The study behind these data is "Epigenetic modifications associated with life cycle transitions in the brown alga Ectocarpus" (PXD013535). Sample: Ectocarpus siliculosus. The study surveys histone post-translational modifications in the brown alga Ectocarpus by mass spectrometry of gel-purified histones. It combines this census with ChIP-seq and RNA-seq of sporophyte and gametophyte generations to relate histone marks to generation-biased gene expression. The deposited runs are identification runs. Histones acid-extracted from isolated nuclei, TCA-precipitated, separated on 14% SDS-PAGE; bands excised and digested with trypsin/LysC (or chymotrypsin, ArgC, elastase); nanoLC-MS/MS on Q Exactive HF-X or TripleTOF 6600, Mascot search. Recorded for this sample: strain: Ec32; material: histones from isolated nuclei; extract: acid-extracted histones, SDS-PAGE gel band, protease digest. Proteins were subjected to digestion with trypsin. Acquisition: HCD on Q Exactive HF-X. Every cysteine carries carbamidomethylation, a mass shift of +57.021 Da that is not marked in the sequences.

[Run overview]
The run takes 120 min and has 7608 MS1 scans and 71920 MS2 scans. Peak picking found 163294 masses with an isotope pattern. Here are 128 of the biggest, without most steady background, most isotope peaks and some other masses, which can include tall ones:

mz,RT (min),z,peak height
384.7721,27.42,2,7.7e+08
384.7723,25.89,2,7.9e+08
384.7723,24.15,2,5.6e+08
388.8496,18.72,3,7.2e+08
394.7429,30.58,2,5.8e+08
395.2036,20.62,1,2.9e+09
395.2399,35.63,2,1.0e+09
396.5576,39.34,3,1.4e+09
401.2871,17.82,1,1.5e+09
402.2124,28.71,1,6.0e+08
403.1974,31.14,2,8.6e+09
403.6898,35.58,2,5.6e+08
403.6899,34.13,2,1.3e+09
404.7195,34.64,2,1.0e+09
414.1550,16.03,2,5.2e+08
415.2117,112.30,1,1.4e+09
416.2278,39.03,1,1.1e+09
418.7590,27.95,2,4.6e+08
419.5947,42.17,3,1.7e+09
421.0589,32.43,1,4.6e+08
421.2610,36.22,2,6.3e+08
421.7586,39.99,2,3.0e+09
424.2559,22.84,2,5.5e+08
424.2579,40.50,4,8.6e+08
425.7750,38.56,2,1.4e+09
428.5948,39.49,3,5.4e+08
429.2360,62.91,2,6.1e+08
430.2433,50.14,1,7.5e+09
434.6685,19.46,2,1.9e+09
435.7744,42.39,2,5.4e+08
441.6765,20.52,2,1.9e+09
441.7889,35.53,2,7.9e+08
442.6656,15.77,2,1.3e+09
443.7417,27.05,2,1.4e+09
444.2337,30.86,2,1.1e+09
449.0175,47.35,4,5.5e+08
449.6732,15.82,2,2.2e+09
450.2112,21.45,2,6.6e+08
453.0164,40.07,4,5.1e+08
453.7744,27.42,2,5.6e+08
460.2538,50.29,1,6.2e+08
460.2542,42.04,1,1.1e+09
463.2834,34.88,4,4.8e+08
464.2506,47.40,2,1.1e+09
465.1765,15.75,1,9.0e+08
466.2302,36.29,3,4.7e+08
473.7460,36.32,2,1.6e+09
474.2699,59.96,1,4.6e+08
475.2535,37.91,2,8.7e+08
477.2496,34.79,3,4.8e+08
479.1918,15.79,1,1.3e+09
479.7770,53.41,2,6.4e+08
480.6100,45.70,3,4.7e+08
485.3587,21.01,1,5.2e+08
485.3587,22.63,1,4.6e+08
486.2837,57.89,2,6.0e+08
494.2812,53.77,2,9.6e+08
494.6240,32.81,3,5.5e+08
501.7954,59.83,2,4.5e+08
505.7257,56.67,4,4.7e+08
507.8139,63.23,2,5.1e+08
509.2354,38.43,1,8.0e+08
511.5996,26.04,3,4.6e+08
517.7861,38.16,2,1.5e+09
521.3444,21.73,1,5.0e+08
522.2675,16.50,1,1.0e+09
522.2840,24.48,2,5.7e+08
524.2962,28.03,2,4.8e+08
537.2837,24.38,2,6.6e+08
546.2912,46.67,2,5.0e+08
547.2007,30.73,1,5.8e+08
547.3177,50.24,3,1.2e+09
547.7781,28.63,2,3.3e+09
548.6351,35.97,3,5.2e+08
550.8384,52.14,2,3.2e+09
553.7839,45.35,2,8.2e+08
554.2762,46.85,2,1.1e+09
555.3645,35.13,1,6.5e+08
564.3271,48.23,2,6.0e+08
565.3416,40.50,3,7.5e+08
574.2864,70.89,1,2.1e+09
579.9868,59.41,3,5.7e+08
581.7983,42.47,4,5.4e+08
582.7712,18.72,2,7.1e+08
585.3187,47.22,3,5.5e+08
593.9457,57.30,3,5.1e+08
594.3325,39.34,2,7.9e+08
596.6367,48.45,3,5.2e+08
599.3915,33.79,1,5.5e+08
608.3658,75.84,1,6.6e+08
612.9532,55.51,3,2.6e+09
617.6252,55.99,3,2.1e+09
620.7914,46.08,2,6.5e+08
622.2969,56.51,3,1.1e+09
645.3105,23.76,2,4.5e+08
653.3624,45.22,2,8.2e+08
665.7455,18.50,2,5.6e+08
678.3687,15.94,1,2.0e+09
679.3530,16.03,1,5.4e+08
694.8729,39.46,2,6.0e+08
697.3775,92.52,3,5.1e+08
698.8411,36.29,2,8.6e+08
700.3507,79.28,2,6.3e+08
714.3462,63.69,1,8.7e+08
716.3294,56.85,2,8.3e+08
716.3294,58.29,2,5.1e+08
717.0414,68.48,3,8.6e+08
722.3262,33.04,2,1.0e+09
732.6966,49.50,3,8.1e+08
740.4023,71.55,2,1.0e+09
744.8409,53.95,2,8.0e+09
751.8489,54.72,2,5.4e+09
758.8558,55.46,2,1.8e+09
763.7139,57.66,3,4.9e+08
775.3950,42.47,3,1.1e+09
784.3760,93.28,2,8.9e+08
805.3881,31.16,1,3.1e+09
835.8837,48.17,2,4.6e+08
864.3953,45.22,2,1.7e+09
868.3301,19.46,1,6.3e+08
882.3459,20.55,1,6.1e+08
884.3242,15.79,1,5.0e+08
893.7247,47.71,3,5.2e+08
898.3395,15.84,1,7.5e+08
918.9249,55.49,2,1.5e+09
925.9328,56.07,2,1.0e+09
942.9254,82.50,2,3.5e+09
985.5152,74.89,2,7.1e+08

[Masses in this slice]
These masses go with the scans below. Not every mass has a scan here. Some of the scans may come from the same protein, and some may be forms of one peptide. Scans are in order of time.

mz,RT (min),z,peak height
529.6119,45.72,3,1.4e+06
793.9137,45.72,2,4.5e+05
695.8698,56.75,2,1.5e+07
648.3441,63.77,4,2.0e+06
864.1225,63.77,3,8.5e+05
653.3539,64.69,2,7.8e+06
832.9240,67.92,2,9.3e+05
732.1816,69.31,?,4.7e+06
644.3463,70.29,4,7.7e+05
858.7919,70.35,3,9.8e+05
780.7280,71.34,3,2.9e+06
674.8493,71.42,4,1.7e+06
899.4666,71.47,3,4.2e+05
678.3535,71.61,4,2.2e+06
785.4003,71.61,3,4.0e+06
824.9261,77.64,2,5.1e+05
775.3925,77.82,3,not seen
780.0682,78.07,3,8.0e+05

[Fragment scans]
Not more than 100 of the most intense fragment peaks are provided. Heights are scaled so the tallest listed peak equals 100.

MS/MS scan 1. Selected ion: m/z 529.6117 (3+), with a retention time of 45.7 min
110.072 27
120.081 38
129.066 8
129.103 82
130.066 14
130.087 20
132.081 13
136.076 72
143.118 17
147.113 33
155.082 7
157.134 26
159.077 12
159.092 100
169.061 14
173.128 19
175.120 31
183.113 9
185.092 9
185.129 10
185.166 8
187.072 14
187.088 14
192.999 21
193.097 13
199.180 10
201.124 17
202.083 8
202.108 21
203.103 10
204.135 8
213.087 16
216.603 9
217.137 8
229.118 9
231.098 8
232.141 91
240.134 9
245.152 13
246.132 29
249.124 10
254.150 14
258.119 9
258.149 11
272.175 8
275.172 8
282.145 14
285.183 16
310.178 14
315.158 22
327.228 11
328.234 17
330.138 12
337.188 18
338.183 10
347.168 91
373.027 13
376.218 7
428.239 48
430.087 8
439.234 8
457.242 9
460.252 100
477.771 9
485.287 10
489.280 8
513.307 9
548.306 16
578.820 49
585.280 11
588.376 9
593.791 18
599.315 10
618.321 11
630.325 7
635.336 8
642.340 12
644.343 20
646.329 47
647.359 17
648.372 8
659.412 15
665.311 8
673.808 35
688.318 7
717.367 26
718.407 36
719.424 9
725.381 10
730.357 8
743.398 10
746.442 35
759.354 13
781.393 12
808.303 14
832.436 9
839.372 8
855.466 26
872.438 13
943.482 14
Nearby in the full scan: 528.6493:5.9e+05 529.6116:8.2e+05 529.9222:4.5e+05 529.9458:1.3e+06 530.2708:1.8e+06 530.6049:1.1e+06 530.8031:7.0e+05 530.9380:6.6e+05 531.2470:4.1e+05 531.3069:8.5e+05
Matched peaks: y1 +K = 147.113, y2 +Q = 275.172, y3 +T = 376.218, y5 +TA = 548.306, y7 +AV = 718.407, y8 +H = 855.466, y8^2 = 428.239, y9^2 +V = 477.771, y11^2 +TT = 578.820, y12^2 +M = 644.343, b2 +EG = 187.072, y1-18 = 129.103, y1-17 = 130.087, y2-17 = 258.149, y12-18^2 = 635.336, b2-18 = 169.061, b3-18 = 282.145, a2 = 159.077, imm(H) = 110.072
Sequences that fit:
1) EGLMTTVHAVTATQK, probability 99%

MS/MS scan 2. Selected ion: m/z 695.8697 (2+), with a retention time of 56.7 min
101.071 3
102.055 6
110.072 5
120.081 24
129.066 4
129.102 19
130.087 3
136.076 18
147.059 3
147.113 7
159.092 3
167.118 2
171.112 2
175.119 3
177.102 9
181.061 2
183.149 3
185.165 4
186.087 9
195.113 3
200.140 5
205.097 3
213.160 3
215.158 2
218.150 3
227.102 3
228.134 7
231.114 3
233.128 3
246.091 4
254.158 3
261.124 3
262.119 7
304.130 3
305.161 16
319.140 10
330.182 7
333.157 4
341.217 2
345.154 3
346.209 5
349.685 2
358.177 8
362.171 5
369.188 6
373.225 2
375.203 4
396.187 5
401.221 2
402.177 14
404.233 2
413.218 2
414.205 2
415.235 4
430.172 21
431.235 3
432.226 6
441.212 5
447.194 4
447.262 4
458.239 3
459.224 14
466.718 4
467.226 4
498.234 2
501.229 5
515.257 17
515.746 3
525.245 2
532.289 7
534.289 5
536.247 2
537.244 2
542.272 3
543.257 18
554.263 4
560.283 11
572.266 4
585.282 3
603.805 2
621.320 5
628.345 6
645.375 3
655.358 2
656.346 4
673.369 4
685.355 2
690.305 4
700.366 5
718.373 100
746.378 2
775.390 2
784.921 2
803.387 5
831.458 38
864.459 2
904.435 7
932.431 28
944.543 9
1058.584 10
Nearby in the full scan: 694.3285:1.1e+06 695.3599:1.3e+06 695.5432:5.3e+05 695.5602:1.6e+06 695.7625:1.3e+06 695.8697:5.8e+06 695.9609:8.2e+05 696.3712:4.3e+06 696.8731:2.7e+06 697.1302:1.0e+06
Matched peaks: y1 +K = 147.113, y2 +A = 218.150, y4 +GA = 346.209, y6 +ST = 534.289, y7 +S = 621.320, y8 +P = 718.373, y9 +I = 831.458, y10 +I = 944.543, y11 +N = 1058.584, b2 +GA = 129.066, b3 +G = 186.087, b4 +F = 333.157, b5 +N = 447.194, b6 +I = 560.283, b7 +I = 673.369, y1-18 = 129.102, y1-17 = 130.087, y2-18 = 200.140, y8-18 = 700.366, b5-17 = 430.172, b6-18 = 542.272, b6-17 = 543.257, b7-18 = 655.358, b7-17 = 656.346, a2 = 101.071, a4 = 305.161, a6 = 532.289, a7 = 645.375, internal-GF-28 = 177.102, internal-GF = 205.097, internal-NI = 228.134, internal-FN = 262.119, internal-GFN = 319.140, internal-NII = 341.217, internal-FNI = 375.203, internal-GFNI = 432.226, internal-PSSTGA = 501.229, imm(F) = 120.081
Sequences that fit:
1) GAGFNIIPSSTGAAK, probability 99%

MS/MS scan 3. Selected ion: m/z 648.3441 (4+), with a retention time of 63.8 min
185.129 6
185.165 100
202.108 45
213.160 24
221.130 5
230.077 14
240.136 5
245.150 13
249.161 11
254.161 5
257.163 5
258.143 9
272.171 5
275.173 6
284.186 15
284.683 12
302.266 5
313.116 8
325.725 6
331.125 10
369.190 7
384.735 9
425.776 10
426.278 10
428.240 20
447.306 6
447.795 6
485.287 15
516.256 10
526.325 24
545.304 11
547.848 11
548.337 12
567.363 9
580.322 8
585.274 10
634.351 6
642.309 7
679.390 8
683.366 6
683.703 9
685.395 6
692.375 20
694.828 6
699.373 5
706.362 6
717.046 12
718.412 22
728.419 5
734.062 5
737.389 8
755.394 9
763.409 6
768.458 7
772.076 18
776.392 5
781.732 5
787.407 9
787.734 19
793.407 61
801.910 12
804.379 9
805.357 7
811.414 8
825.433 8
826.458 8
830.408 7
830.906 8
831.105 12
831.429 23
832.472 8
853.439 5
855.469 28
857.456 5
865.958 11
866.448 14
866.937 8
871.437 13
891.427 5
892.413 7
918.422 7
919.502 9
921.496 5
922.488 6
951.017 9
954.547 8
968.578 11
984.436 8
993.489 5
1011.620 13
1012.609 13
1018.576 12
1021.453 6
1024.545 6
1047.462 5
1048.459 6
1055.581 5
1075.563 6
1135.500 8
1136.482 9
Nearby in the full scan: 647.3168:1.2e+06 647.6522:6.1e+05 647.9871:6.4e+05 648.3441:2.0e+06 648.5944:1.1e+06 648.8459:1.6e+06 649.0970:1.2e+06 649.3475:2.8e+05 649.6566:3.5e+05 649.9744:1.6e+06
Against scan 1, this peptide measures about 1003.53 Da heavier. Recurring here: that scan's y2, y7, y8 and y8^2.
Matched peaks: y2 +QK = 275.173, y7 = 718.412, y8 +H = 855.469, y8^2 = 428.240, y9 +V = 954.547, y10 +T = 1055.581, y14^2 = 737.389, y15^2 +E = 801.910, y16^2 +K = 865.958, y17^2 +L = 922.488, y18^2 +G = 951.017, y18^3 = 634.351, y19^2 +F = 1024.545, y19^3 = 683.366, y20^3 +T = 717.046, y21^3 +D = 755.394, y22^3 +N = 793.407, y23^3 +I = 831.105, b2 +VI = 213.160, y2-18 = 257.163, y2-17 = 258.143, y16-17^2 = 857.456, a2 = 185.165, internal-NDT-18 = 313.116, internal-NDT = 331.125, y19^3+i = 683.703
Sequences that fit:
1) VINDTFGLKEGLM[Oxidation]TTVHAVTATQK, probability 99%

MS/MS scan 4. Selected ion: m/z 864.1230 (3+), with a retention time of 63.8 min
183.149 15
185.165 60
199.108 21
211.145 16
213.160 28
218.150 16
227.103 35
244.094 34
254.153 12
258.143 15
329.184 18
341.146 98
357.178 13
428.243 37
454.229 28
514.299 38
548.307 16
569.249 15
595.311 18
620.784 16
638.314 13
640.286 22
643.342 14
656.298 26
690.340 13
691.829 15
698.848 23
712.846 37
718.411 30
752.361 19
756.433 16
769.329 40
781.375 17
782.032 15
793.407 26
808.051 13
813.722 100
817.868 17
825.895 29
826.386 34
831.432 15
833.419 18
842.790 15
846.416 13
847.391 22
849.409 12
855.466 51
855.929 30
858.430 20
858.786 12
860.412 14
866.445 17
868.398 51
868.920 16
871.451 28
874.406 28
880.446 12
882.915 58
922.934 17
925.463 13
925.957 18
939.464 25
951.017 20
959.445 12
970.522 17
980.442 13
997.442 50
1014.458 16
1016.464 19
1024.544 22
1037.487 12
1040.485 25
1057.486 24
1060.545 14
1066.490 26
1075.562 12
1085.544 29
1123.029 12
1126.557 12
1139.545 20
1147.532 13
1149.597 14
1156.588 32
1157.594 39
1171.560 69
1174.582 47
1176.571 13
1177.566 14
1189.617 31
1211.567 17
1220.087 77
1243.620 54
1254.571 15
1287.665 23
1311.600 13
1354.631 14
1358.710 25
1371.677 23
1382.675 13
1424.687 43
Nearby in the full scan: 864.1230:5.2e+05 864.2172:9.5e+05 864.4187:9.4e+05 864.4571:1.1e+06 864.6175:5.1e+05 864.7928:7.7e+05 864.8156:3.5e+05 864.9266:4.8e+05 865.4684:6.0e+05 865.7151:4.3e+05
The same neutral mass as scan 3, at another charge and at about the same time. Recurring here: that scan's b2, y7, y8, y8^2, y18^2 and y19^2.
Matched peaks: y5 = 548.307, y7 +AV = 718.411, y8 +H = 855.466, y8^2 = 428.243, y18^2 = 951.017, y19^2 +F = 1024.544, y22^2 +NDT = 1189.617, b2 +VI = 213.160, b6 = 690.340, y2-17 = 258.143, y12-18^2 = 643.342, y15-17^2 = 793.407, b9-18 = 970.522, b11-18 = 1156.588, b11-17 = 1157.594, b22-18^2 = 1149.597, a2 = 185.165, precursor-64^3 = 842.790
Sequences that fit:
1) VINDTFGLKEGLM[Oxidation]TTVHAVTATQK, probability 90%

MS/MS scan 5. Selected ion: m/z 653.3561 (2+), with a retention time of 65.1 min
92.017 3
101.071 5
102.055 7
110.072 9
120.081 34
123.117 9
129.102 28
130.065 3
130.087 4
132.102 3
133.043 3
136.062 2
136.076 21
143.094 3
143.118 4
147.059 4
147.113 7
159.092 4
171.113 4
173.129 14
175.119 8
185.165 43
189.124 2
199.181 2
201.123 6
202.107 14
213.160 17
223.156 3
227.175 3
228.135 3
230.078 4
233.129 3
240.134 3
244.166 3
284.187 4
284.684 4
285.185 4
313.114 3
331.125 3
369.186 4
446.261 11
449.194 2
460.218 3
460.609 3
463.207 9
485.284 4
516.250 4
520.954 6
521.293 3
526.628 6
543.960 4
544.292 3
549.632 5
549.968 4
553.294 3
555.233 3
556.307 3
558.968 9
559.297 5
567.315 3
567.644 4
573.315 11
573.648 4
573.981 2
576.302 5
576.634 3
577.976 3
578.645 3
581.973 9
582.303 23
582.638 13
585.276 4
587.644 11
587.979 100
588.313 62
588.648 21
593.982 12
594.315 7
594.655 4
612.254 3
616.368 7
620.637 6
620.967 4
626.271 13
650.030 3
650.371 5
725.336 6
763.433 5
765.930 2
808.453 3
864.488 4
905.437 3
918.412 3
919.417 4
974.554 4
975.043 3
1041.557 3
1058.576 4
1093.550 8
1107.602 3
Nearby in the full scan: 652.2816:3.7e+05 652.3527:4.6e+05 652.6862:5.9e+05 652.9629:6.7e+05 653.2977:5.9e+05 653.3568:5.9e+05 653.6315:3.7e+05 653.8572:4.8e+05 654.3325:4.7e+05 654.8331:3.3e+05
Matched peaks: y1 +L = 132.102, y2 +G = 189.124, y4 +KE = 446.261, y6 +GL = 616.368, y7 +F = 763.433, y8 +T = 864.488, y10 +ND = 1093.550, b2 +VI = 213.160, b10^2 = 559.297, y2-18 = 171.113, a2 = 185.165, imm(E) = 102.055, imm(F) = 120.081
Sequences that fit:
1) VINDTFGLKEGL, probability 85%

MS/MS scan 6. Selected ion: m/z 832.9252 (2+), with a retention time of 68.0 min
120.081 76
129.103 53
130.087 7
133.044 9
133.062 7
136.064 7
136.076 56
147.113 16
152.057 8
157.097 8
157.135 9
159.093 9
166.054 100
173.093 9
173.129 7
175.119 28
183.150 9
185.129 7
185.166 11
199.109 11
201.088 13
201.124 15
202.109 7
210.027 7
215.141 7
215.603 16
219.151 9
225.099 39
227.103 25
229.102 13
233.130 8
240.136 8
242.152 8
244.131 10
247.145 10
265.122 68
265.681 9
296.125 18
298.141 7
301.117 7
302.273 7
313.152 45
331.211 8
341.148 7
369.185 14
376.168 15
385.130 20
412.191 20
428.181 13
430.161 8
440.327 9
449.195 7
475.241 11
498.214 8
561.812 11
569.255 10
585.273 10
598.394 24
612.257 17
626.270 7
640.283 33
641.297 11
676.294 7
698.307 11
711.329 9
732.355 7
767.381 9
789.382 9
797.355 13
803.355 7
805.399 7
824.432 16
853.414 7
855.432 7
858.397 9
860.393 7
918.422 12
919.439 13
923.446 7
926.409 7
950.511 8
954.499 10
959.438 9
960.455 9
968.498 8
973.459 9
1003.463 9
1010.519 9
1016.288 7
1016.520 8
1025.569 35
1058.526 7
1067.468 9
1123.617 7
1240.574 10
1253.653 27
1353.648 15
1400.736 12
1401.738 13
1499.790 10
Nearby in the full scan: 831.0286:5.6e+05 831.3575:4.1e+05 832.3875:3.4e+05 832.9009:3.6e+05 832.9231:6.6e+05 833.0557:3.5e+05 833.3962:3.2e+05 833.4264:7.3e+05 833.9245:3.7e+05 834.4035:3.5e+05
Matched peaks: y1 +M[Oxidation] = 166.054, y2 +V = 265.122, y3 +F = 412.191, y5 +PM = 640.283, y6 +A = 711.329, y10 = 1067.468, b4 = 440.327, b6 +SA = 598.394, b11 = 1025.569, b12^2 +P = 561.812, b13 +M = 1253.653, b14 +F = 1400.736, b15 +V = 1499.790, y2-64 = 201.124, y10-64 = 1003.463, internal-APSG = 313.152, internal-GDAP = 341.148, internal-PMF = 376.168, internal-PSGDA = 428.181, internal-PMFV = 475.241, imm(F) = 120.081, b14+i = 1401.738
Sequences that fit:
1) KVVISAPSGDAPMFVM[Oxidation], probability 99%

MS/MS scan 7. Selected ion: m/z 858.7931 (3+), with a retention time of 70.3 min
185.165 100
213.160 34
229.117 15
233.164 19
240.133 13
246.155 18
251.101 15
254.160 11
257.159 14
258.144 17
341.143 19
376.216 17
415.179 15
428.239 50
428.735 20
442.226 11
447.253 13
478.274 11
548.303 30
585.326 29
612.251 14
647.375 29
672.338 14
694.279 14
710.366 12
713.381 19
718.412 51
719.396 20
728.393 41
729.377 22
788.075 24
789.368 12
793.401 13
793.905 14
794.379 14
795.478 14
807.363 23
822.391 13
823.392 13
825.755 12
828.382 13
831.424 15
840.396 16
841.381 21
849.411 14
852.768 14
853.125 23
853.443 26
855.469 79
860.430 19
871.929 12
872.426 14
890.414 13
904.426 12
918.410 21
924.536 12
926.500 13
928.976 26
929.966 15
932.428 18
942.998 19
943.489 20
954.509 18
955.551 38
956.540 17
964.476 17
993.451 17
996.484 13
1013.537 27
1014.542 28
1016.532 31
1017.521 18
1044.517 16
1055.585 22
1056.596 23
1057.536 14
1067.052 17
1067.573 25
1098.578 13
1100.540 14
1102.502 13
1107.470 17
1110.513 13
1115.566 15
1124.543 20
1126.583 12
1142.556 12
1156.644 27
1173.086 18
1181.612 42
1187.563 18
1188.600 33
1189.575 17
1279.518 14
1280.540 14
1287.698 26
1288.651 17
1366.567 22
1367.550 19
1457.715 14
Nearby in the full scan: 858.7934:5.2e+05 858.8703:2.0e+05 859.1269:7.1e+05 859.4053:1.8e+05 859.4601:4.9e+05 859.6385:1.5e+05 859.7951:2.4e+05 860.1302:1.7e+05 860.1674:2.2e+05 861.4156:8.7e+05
Relative to scan 4, the neutral mass is about 15.99 Da lighter. Recurring here: scan 4's b2, y5, y7, y8 and y8^2. Moved by the same mass, divided by the ion's charge: scan 4's y19^2 to 1016.532, y22^2 to 1181.612.
Matched peaks: y3 +TQK = 376.216, y4 +A = 447.253, y5 +T = 548.303, y6 +V = 647.375, y7 +A = 718.412, y8 +H = 855.469, y8^2 = 428.239, y10 +TV = 1055.585, y11 +T = 1156.644, y15^2 = 793.905, y18^2 +GLK = 942.998, y19^2 +F = 1016.532, y20^2 +T = 1067.052, y22^2 +ND = 1181.612, y22^3 = 788.075, b2 +VI = 213.160, b4 +ND = 442.226, b12 = 1287.698, b17^2 = 928.976, y2-18 = 257.159, y2-17 = 258.144, y21-18^2 = 1115.566, y22-17^2 = 1173.086, b6-18 = 672.338, a2 = 185.165, precursor-17^3 = 853.125, y10+i = 1056.596
Sequences that fit:
1) VINDTFGLKEGLMTTVHAVTATQK, probability 99%

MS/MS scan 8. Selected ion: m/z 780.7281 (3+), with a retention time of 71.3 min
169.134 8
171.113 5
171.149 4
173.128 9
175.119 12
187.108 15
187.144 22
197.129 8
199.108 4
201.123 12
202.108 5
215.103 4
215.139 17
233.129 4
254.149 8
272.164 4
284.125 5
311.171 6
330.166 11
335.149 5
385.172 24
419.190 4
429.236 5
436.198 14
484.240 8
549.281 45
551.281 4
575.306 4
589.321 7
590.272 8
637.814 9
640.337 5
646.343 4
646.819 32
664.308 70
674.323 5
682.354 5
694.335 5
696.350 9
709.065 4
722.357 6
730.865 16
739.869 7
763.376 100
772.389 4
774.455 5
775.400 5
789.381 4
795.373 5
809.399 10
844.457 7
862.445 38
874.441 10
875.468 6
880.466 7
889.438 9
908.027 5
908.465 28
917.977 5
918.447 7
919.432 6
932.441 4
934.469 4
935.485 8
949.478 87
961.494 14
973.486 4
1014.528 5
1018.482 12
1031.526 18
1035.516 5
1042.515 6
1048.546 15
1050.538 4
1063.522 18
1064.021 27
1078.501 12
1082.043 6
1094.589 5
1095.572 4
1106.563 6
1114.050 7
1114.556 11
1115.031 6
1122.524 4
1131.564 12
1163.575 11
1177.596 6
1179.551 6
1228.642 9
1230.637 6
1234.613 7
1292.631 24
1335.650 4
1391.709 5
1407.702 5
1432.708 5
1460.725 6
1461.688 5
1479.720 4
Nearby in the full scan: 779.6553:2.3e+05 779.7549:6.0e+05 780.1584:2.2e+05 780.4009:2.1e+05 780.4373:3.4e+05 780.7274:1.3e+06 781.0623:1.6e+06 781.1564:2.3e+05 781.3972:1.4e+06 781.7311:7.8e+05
Matched peaks: y1 +R = 175.119, y2 +C = 335.149, y3 +T = 436.198, y4 +L = 549.281, y5 +D = 664.308, y6 +V = 763.376, y7 +V = 862.445, y8 +S = 949.478, y9 +V = 1048.546, y10 +D = 1163.575, y11 +A = 1234.613, y12 +T = 1335.650, y13 +P = 1432.708, y16^2 +FRV = 917.977, y17^2 +S = 961.494, y19^2 +GM[Oxidation] = 1063.522, y20^2 +T = 1114.050, b2 +LT = 215.139, b3 +G = 272.164, b7 = 809.399, b8 +V = 908.465, b10 +PT = 1106.563, b11 +A = 1177.596, b12 +D = 1292.631, b12^2 = 646.819, b13 +V = 1391.709, b13^2 = 696.350, b14^2 +S = 739.869, y9-17 = 1031.526, y20-64^2 = 1082.043, b2-18 = 197.129, b3-18 = 254.149, b12-18^2 = 637.814, b14-18 = 1460.725, b14-18^2 = 730.865, a2 = 187.144, a8 = 880.466, internal-PT-28 = 171.113, internal-VS = 187.108, internal-PT = 199.108, internal-DV = 215.103, internal-DLT = 330.166, internal-PTAD = 385.172, internal-VDLT = 429.236, internal-PTADV = 484.240, y19^2+i = 1064.021, y20^2+i = 1114.556
Sequences that fit:
1) LTGM[Oxidation]SFRVPTADVSVVDLTCR, probability 99%

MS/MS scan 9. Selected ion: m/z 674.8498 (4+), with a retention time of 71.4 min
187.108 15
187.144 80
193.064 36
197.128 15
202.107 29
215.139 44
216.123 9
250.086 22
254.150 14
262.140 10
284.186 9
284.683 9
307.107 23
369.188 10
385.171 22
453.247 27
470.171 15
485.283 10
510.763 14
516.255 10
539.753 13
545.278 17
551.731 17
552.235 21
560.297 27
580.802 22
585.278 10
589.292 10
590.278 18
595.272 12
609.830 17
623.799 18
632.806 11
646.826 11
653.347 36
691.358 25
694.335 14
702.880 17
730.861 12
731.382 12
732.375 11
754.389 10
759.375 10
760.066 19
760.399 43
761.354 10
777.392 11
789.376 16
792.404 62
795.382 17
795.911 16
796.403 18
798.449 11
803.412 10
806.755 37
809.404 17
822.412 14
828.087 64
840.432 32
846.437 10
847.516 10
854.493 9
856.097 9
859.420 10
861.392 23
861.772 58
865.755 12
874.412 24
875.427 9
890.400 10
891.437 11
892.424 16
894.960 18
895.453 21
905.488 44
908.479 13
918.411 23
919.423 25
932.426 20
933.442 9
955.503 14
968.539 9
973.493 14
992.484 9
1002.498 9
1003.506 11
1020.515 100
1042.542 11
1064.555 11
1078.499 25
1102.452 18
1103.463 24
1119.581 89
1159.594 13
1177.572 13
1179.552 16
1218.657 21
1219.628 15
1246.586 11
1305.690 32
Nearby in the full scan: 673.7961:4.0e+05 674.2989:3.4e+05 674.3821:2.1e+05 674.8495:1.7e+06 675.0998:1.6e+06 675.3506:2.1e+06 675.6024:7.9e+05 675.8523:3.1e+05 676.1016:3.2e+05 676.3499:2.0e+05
Against scan 8, the neutral mass is about 356.21 Da heavier. The peaks in common include that scan's b2, b7 and b12^2. Moved by the same mass: scan 8's y2 to 691.358 (y5 here), y3 to 792.404 (y6 here), y4 to 905.488 (y7 here), y5 to 1020.515 (y8 here), y6 to 1119.581 (y9 here).
Matched peaks: y2 +DK = 262.140, y5 +CRL = 691.358, y6 +T = 792.404, y7 +L = 905.488, y7^2 = 453.247, y8 +D = 1020.515, y8^2 = 510.763, y9 +V = 1119.581, y9^2 = 560.297, y10 +V = 1218.657, y10^2 = 609.830, y11 +S = 1305.690, y11^2 = 653.347, y12^2 +V = 702.880, y13^2 +D = 760.399, y14^2 +A = 795.911, y15^2 +T = 846.437, y16^2 +P = 894.960, y20^3 = 760.066, y22^3 +GM[Oxidation] = 828.087, y23^3 +T = 861.772, b2 +LT = 215.139, b7 = 809.404, b12^2 = 646.826, y8-18 = 1002.498, b2-18 = 197.128, b3-18 = 254.150, b8-17 = 891.437, b10-17^2 = 545.278, b11-18 = 1159.594, b14-18^2 = 730.861, a2 = 187.144, internal-VS = 187.108, internal-PTAD = 385.171, y16^2+i = 895.453, y8-18+i = 1003.506
Sequences that fit:
1) LTGM[Oxidation]SFRVPTADVSVVDLTCRLDK, probability 99%

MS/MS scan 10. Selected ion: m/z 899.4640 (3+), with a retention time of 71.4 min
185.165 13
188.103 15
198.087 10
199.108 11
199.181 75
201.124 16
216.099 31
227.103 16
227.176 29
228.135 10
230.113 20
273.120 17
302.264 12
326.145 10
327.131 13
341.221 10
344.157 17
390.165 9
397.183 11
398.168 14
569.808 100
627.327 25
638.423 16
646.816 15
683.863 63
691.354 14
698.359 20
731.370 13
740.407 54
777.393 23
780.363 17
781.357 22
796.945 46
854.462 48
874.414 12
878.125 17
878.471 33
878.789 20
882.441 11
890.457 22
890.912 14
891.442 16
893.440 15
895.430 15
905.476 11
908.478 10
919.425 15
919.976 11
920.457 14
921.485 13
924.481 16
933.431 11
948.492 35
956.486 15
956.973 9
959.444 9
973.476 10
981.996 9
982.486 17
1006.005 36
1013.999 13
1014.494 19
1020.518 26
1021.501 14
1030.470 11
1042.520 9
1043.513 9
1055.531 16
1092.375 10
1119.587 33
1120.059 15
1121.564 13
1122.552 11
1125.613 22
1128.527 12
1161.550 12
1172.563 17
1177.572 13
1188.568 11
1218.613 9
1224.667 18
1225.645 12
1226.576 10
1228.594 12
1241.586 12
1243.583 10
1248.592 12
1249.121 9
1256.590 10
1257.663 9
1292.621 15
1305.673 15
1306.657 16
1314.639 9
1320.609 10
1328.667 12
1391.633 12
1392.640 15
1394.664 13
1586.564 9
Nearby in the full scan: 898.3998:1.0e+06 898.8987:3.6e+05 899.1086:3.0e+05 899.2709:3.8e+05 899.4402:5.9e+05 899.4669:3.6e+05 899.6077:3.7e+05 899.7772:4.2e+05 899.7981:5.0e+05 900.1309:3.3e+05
The same neutral mass as scan 9, at another charge and at about the same time. Recurring here: that scan's b12^2, y5, y7, y8, y9 and y11.
Matched peaks: y5 = 691.354, y7 +LT = 905.476, y8 +D = 1020.518, y9 +V = 1119.587, y11 +SV = 1305.673, b8 = 908.478, b12 = 1292.621, b12^2 = 646.816, b8-18 = 890.457, b8-17 = 891.442, b14-17^2 = 731.370, precursor-64^3 = 878.125
Sequences that fit:
1) LTGM[Oxidation]SFRVPTADVSVVDLTCRLDK, probability 90%

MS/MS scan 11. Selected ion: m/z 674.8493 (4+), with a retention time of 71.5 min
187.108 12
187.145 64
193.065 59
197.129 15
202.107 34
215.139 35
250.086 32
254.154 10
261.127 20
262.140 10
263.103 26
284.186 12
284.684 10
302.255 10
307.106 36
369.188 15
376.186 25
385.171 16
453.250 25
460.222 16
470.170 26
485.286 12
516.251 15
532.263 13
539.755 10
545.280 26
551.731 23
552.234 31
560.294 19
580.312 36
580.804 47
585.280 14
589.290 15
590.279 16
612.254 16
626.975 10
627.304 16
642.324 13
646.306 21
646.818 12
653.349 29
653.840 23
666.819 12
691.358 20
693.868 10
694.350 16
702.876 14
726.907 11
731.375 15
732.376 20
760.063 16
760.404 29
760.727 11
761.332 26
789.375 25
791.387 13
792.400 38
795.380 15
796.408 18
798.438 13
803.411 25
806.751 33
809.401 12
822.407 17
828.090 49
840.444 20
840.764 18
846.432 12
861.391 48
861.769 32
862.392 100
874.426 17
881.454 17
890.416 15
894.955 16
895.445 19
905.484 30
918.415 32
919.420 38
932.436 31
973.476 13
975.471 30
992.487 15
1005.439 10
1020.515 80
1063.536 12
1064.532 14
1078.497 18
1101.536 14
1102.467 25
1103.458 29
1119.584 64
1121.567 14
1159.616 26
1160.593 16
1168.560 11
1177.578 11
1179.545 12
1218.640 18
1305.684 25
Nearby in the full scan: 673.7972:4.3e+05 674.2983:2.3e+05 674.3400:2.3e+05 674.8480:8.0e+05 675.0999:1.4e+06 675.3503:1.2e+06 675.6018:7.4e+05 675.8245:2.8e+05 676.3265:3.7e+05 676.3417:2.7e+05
Same precursor as scan 9 and at about the same time. Recurring here: scan 9's y11^2, y12^2, y13^2, y15^2, y16^2, y20^3, y22^3 and y23^3.
Matched peaks: y2 +DK = 262.140, y5 +CRL = 691.358, y6 +T = 792.400, y7 +L = 905.484, y7^2 = 453.250, y8 +D = 1020.515, y9 +V = 1119.584, y9^2 = 560.294, y10 +V = 1218.640, y11 +S = 1305.684, y11^2 = 653.349, y12^2 +V = 702.876, y13^2 +D = 760.404, y15^2 +TA = 846.432, y16^2 +P = 894.955, y20^3 = 760.063, y22^3 +GM[Oxidation] = 828.090, y23^3 +T = 861.769, b2 +LT = 215.139, b7 = 809.401, b12^2 = 646.818, y12-18^2 = 693.868, b2-18 = 197.129, b3-18 = 254.154, b7-18 = 791.387, b10-17^2 = 545.280, b11-17 = 1160.593, b11-18^2 = 580.312, a2 = 187.145, internal-PTAD = 385.171
Sequences that fit:
1) LTGM[Oxidation]SFRVPTADVSVVDLTCRLDK, probability 99%

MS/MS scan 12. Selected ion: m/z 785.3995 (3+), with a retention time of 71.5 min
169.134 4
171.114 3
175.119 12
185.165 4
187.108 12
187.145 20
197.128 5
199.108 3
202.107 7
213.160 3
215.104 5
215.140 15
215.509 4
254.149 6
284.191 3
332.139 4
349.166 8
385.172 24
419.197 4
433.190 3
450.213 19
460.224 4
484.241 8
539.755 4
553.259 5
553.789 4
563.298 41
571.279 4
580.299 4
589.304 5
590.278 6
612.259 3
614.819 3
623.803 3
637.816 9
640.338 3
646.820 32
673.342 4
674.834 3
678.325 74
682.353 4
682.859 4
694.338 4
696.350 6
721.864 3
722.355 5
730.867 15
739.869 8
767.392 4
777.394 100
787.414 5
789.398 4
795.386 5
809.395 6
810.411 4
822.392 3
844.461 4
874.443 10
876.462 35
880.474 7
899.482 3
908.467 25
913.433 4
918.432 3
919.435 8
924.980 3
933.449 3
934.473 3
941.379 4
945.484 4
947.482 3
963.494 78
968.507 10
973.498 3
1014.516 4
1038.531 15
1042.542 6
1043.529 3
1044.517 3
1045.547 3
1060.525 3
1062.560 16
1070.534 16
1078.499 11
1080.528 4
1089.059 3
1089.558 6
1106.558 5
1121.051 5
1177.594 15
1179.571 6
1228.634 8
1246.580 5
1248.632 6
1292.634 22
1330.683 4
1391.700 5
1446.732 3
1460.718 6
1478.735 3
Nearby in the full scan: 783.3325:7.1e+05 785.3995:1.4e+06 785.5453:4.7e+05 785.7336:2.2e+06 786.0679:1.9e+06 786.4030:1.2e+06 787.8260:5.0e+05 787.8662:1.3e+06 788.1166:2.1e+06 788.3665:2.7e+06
Against scan 8, the neutral mass is about 14.01 Da heavier. The peaks in common include that scan's b7, b8, b10, b12, b12^2, b13, b13^2 and b14^2. Moved by the same mass: that scan's y2 to 349.166, y3 to 450.213, y4 to 563.298, y5 to 678.325, y6 to 777.394.
Matched peaks: y2 +CR[Methyl] = 349.166, y3 +T = 450.213, y4 +L = 563.298, y5 +D = 678.325, y6 +V = 777.394, y7 +V = 876.462, y8 +S = 963.494, y9 +V = 1062.560, y11 +AD = 1248.632, y13 +PT = 1446.732, y16^2 +FRV = 924.980, y17^2 +S = 968.507, y19^2 +GM[Oxidation] = 1070.534, y20^2 +T = 1121.051, b2 +LT = 215.140, b4 +GM[Oxidation] = 419.197, b7 +SFR = 809.395, b8 +V = 908.467, b10 +PT = 1106.558, b10^2 = 553.789, b11^2 +A = 589.304, b12 +D = 1292.634, b12^2 = 646.820, b13 +V = 1391.700, b13^2 = 696.350, b14 +S = 1478.735, b14^2 = 739.869, b15^2 +V = 789.398, y2-17 = 332.139, y3-17 = 433.190, y8-18 = 945.484, y19-64^2 = 1038.531, y20-64^2 = 1089.059, b2-18 = 197.128, b3-18 = 254.149, b11-18^2 = 580.299, b12-64 = 1228.634, b12-18^2 = 637.816, b14-18 = 1460.718, b14-18^2 = 730.867, a2 = 187.145, a8 = 880.474, precursor^2 = 1177.594, internal-PT-28 = 171.114, internal-VS = 187.108, internal-PT = 199.108, internal-DV = 215.104, internal-PTAD = 385.172, internal-PTADV = 484.241, y20-64^2+i = 1089.558
Sequences that fit:
1) LTGM[Oxidation]SFRVPTADVSVVDLTCR[Methyl], probability 99%

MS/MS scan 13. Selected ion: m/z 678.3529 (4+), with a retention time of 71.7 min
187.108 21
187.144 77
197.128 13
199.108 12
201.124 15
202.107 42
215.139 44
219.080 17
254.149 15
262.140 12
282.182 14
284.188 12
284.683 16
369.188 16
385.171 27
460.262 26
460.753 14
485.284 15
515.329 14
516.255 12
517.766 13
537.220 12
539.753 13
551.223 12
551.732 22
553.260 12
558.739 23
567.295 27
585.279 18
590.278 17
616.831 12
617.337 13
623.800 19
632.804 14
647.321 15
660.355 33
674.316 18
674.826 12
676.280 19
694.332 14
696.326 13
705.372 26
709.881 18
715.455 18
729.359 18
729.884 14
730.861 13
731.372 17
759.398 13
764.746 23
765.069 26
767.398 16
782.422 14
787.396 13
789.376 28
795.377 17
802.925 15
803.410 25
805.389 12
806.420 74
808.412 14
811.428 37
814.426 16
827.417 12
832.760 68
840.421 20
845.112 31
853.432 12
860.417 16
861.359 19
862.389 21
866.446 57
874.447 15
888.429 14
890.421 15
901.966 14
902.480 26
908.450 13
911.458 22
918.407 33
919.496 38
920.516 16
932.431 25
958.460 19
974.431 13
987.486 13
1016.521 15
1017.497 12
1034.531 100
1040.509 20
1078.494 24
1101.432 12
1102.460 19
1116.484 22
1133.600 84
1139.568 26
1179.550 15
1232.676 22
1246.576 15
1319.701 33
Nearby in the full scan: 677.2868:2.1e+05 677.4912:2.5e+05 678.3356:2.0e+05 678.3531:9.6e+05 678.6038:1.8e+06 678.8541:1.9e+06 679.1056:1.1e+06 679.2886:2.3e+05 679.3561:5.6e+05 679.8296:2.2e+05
Compared with scan 10, the neutral mass is about 14.01 Da heavier. Shifted by that mass: that scan's y5 to 705.372, y7 to 919.496, y8 to 1034.531, y9 to 1133.600, y11 to 1319.701.
Matched peaks: y2 +DK = 262.140, y5 +CR[Methyl]L = 705.372, y6 +T = 806.420, y7 +L = 919.496, y7^2 = 460.262, y8 +D = 1034.531, y8^2 = 517.766, y9 +V = 1133.600, y9^2 = 567.295, y10 +V = 1232.676, y10^2 = 616.831, y11 +S = 1319.701, y11^2 = 660.355, y12^2 +V = 709.881, y13^2 +D = 767.398, y14^2 +A = 802.925, y15^2 +T = 853.432, y16^2 +P = 901.966, y20^3 = 764.746, y22^3 +GM[Oxidation] = 832.760, y23^3 +T = 866.446, b2 +LT = 215.139, b8 = 908.450, y7-17 = 902.480, y8-18 = 1016.521, y8-17 = 1017.497, b2-18 = 197.128, b3-18 = 254.149, b14-18^2 = 730.861, a2 = 187.144, internal-VS = 187.108, internal-PT = 199.108, internal-PTAD = 385.171, y10^2+i = 617.337
Sequences that fit:
1) LTGM[Oxidation]SFRVPTADVSVVDLTCR[Methyl]LDK, probability 98%

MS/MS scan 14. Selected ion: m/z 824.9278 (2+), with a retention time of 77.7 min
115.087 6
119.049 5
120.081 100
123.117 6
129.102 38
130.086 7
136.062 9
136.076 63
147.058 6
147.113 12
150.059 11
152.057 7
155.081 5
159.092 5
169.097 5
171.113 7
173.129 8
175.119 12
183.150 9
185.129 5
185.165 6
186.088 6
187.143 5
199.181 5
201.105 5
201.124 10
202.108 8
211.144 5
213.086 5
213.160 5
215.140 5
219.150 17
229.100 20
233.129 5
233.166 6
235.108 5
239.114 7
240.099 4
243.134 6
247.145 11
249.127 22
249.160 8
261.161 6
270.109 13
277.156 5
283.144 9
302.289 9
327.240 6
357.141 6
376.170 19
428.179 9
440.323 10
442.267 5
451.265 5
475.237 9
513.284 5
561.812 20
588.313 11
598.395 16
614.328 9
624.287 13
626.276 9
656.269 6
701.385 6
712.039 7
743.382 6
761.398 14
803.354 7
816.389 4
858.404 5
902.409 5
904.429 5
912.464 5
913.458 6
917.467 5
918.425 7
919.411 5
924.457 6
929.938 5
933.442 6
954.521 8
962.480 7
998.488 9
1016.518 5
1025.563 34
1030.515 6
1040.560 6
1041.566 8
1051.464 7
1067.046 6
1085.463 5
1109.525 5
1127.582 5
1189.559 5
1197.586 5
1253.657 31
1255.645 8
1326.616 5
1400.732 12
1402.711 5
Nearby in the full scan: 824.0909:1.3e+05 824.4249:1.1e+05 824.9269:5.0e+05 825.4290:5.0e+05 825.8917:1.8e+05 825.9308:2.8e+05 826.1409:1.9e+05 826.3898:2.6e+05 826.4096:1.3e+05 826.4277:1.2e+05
Against scan 6, the neutral mass is about 15.99 Da lighter. The peaks in common include that scan's b4, b6, b11, b12^2, b13 and b14. Shifted by that mass: scan 6's y1 to 150.059, y2 to 249.127, y5 to 624.287, y10 to 1051.464.
Matched peaks: y1 +M = 150.059, y2 +V = 249.127, y5 +PMF = 624.287, y10 = 1051.464, b3 +KVV = 327.240, b4 +I = 440.323, b6 +SA = 598.395, b10 = 954.521, b11 +A = 1025.563, b11^2 = 513.284, b12^2 +P = 561.812, b13 +M = 1253.657, b14 +F = 1400.732, b2-17 = 211.144, internal-PSGD = 357.141, internal-PMF = 376.170, internal-PSGDA = 428.179, internal-PMFV = 475.237, imm(F) = 120.081
Sequences that fit:
1) KVVISAPSGDAPMFVM, probability 99%

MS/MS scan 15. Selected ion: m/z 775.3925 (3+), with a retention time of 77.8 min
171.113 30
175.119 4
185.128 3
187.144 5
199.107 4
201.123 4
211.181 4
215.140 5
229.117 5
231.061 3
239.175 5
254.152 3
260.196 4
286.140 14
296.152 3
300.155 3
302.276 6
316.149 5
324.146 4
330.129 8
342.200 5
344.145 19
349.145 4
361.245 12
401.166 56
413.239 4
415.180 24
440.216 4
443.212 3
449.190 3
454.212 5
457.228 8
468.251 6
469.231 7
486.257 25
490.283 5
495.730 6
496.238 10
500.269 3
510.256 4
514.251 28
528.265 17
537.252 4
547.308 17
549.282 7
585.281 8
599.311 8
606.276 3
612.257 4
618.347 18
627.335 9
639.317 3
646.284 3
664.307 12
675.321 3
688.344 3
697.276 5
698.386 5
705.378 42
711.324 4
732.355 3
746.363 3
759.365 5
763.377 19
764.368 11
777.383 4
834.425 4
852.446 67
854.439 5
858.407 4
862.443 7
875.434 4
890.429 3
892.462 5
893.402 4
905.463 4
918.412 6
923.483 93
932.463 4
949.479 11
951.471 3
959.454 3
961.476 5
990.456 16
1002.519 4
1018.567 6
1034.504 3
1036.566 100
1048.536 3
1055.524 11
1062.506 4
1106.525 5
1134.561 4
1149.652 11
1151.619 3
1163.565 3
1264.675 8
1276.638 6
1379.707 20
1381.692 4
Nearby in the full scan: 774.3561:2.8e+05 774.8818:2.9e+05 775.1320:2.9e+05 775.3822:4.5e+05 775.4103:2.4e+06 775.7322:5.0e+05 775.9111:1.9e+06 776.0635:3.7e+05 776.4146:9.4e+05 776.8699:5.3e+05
Relative to scan 8, this peptide measures about 16.01 Da lighter. Recurring here: scan 8's y4, y5, y6, y7, y8, y9, y10 and y17^2. Shifted by that mass, divided by the ion's charge: that scan's b8 to 892.462, b12 to 1276.638, b13^2 to 688.344, y19^2 to 1055.524.
Matched peaks: y1 +R = 175.119, y4 +LTC = 549.282, y5 +D = 664.307, y6 +V = 763.377, y7 +V = 862.443, y8 +S = 949.479, y9 +V = 1048.536, y10 +D = 1163.565, y17^2 = 961.476, y19^2 +GM = 1055.524, b2 +LT = 215.140, b8 = 892.462, b12 = 1276.638, b13^2 +V = 688.344, y5-17^2 = 324.146, y6-17 = 746.363, y8-17 = 932.463, b3-18 = 254.152, b8-17 = 875.434, b9-18^2 = 486.257, a2 = 187.144
Sequences that fit:
1) LTGMSFRVPTADVSVVDLTCR, probability 90%
Probable second peptide in the scan: AVDDILAFSAGETIK/2 at m/z 775.41, with b2 = 171.113, y2 = 260.196, b3 = 286.140, y3 = 361.245, b4 = 401.166, y4 = 490.283, b5 = 514.251, y5 = 547.308, y6 = 618.347, b6 = 627.335, y7 = 705.378, y8 = 852.446, y9 = 923.483, y10 = 1036.566, y11 = 1149.652, y12 = 1264.675, y13 = 1379.707

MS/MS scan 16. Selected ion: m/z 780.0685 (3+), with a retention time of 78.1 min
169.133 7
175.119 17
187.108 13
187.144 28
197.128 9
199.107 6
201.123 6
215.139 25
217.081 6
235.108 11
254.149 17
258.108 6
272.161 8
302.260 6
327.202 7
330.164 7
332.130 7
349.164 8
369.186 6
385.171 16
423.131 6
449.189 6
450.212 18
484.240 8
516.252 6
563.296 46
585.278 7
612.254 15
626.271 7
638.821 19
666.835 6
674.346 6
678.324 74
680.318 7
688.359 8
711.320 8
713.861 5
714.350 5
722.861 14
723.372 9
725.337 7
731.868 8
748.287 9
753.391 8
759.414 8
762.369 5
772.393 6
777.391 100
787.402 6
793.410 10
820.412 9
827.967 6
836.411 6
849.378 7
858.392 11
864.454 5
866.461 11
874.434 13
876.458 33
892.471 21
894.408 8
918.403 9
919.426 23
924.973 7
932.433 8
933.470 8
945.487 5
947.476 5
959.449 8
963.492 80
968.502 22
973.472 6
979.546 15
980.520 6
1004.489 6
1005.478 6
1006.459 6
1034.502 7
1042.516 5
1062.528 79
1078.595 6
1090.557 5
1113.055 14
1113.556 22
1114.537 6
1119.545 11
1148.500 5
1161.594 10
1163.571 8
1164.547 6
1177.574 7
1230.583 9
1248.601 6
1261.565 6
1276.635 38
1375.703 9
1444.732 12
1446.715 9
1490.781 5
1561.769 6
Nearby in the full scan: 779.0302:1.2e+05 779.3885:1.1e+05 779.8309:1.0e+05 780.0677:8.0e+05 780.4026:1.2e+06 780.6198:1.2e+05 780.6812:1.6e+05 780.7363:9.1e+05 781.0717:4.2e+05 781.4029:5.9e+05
Compared with scan 15, this peptide measures about 14.03 Da heavier. Shared peaks include that scan's b2, b8, b12 and b13^2. Shifted by that mass: scan 15's y5 to 678.324, y6 to 777.391, y7 to 876.458, y8 to 963.492, y10 to 1177.574.
Matched peaks: y2 +CR[Methyl] = 349.164, y3 +T = 450.212, y4 +L = 563.296, y5 +D = 678.324, y6 +V = 777.391, y7 +V = 876.458, y8 +S = 963.492, y10 +DV = 1177.574, y13 +PTA = 1446.715, y16^2 +FRV = 924.973, y17^2 +S = 968.502, y19^2 +GM = 1062.528, y20^2 +T = 1113.055, b2 +LT = 215.139, b3 +G = 272.161, b7 = 793.410, b8 +V = 892.471, b10 +PT = 1090.557, b11 +A = 1161.594, b12 +D = 1276.635, b12^2 = 638.821, b13 +V = 1375.703, b13^2 = 688.359, b14^2 +S = 731.868, y8-18 = 945.487, b2-18 = 197.128, b3-18 = 254.149, b14-18 = 1444.732, b14-18^2 = 722.861, b15-18^2 = 772.393, a2 = 187.144, internal-VS = 187.108, internal-PT = 199.107, internal-SF = 235.108, internal-DLT = 330.164, internal-PTAD = 385.171, internal-PTADV = 484.240, y20^2+i = 1113.556
Sequences that fit:
1) LTGMSFRVPTADVSVVDLTCR[Methyl], probability 99%

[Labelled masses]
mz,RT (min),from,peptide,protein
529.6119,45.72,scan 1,EGLMTTVHAVTATQK,TPI/GAP
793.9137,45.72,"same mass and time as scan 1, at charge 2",EGLMTTVHAVTATQK,TPI/GAP
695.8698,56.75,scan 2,GAGFNIIPSSTGAAK,TPI/GAP
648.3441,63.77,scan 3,VINDTFGLKEGLM[Oxidation]TTVHAVTATQK,TPI/GAP
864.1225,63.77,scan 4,VINDTFGLKEGLM[Oxidation]TTVHAVTATQK,TPI/GAP
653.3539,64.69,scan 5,VINDTFGLKEGL,TPI/GAP
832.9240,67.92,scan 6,KVVISAPSGDAPMFVM[Oxidation],TPI/GAP
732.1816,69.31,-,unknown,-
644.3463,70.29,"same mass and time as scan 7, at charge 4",VINDTFGLKEGLMTTVHAVTATQK,TPI/GAP
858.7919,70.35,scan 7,VINDTFGLKEGLMTTVHAVTATQK,TPI/GAP
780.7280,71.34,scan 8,LTGM[Oxidation]SFRVPTADVSVVDLTCR,TPI/GAP
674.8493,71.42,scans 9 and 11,LTGM[Oxidation]SFRVPTADVSVVDLTCRLDK,TPI/GAP
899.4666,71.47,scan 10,LTGM[Oxidation]SFRVPTADVSVVDLTCRLDK,TPI/GAP
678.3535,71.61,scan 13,LTGM[Oxidation]SFRVPTADVSVVDLTCR[Methyl]LDK,TPI/GAP
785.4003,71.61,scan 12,LTGM[Oxidation]SFRVPTADVSVVDLTCR[Methyl],TPI/GAP
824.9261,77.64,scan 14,KVVISAPSGDAPMFVM,TPI/GAP
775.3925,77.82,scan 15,LTGMSFRVPTADVSVVDLTCR,TPI/GAP
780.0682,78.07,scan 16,LTGMSFRVPTADVSVVDLTCR[Methyl],TPI/GAP

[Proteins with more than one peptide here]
- Scans 1, 2, 3, 4, 5, 6, 7, 8, 9, 10, 11, 12, 13, 14, 15 and 16: 7 peptides of glyceraldehyde-3-phosphate dehydrogenase (phosphorylating) (TPI/GAP, D7FP79). These scans cover residues 369-384, 414-437, 452-466 and 479-502 of its 587 residues.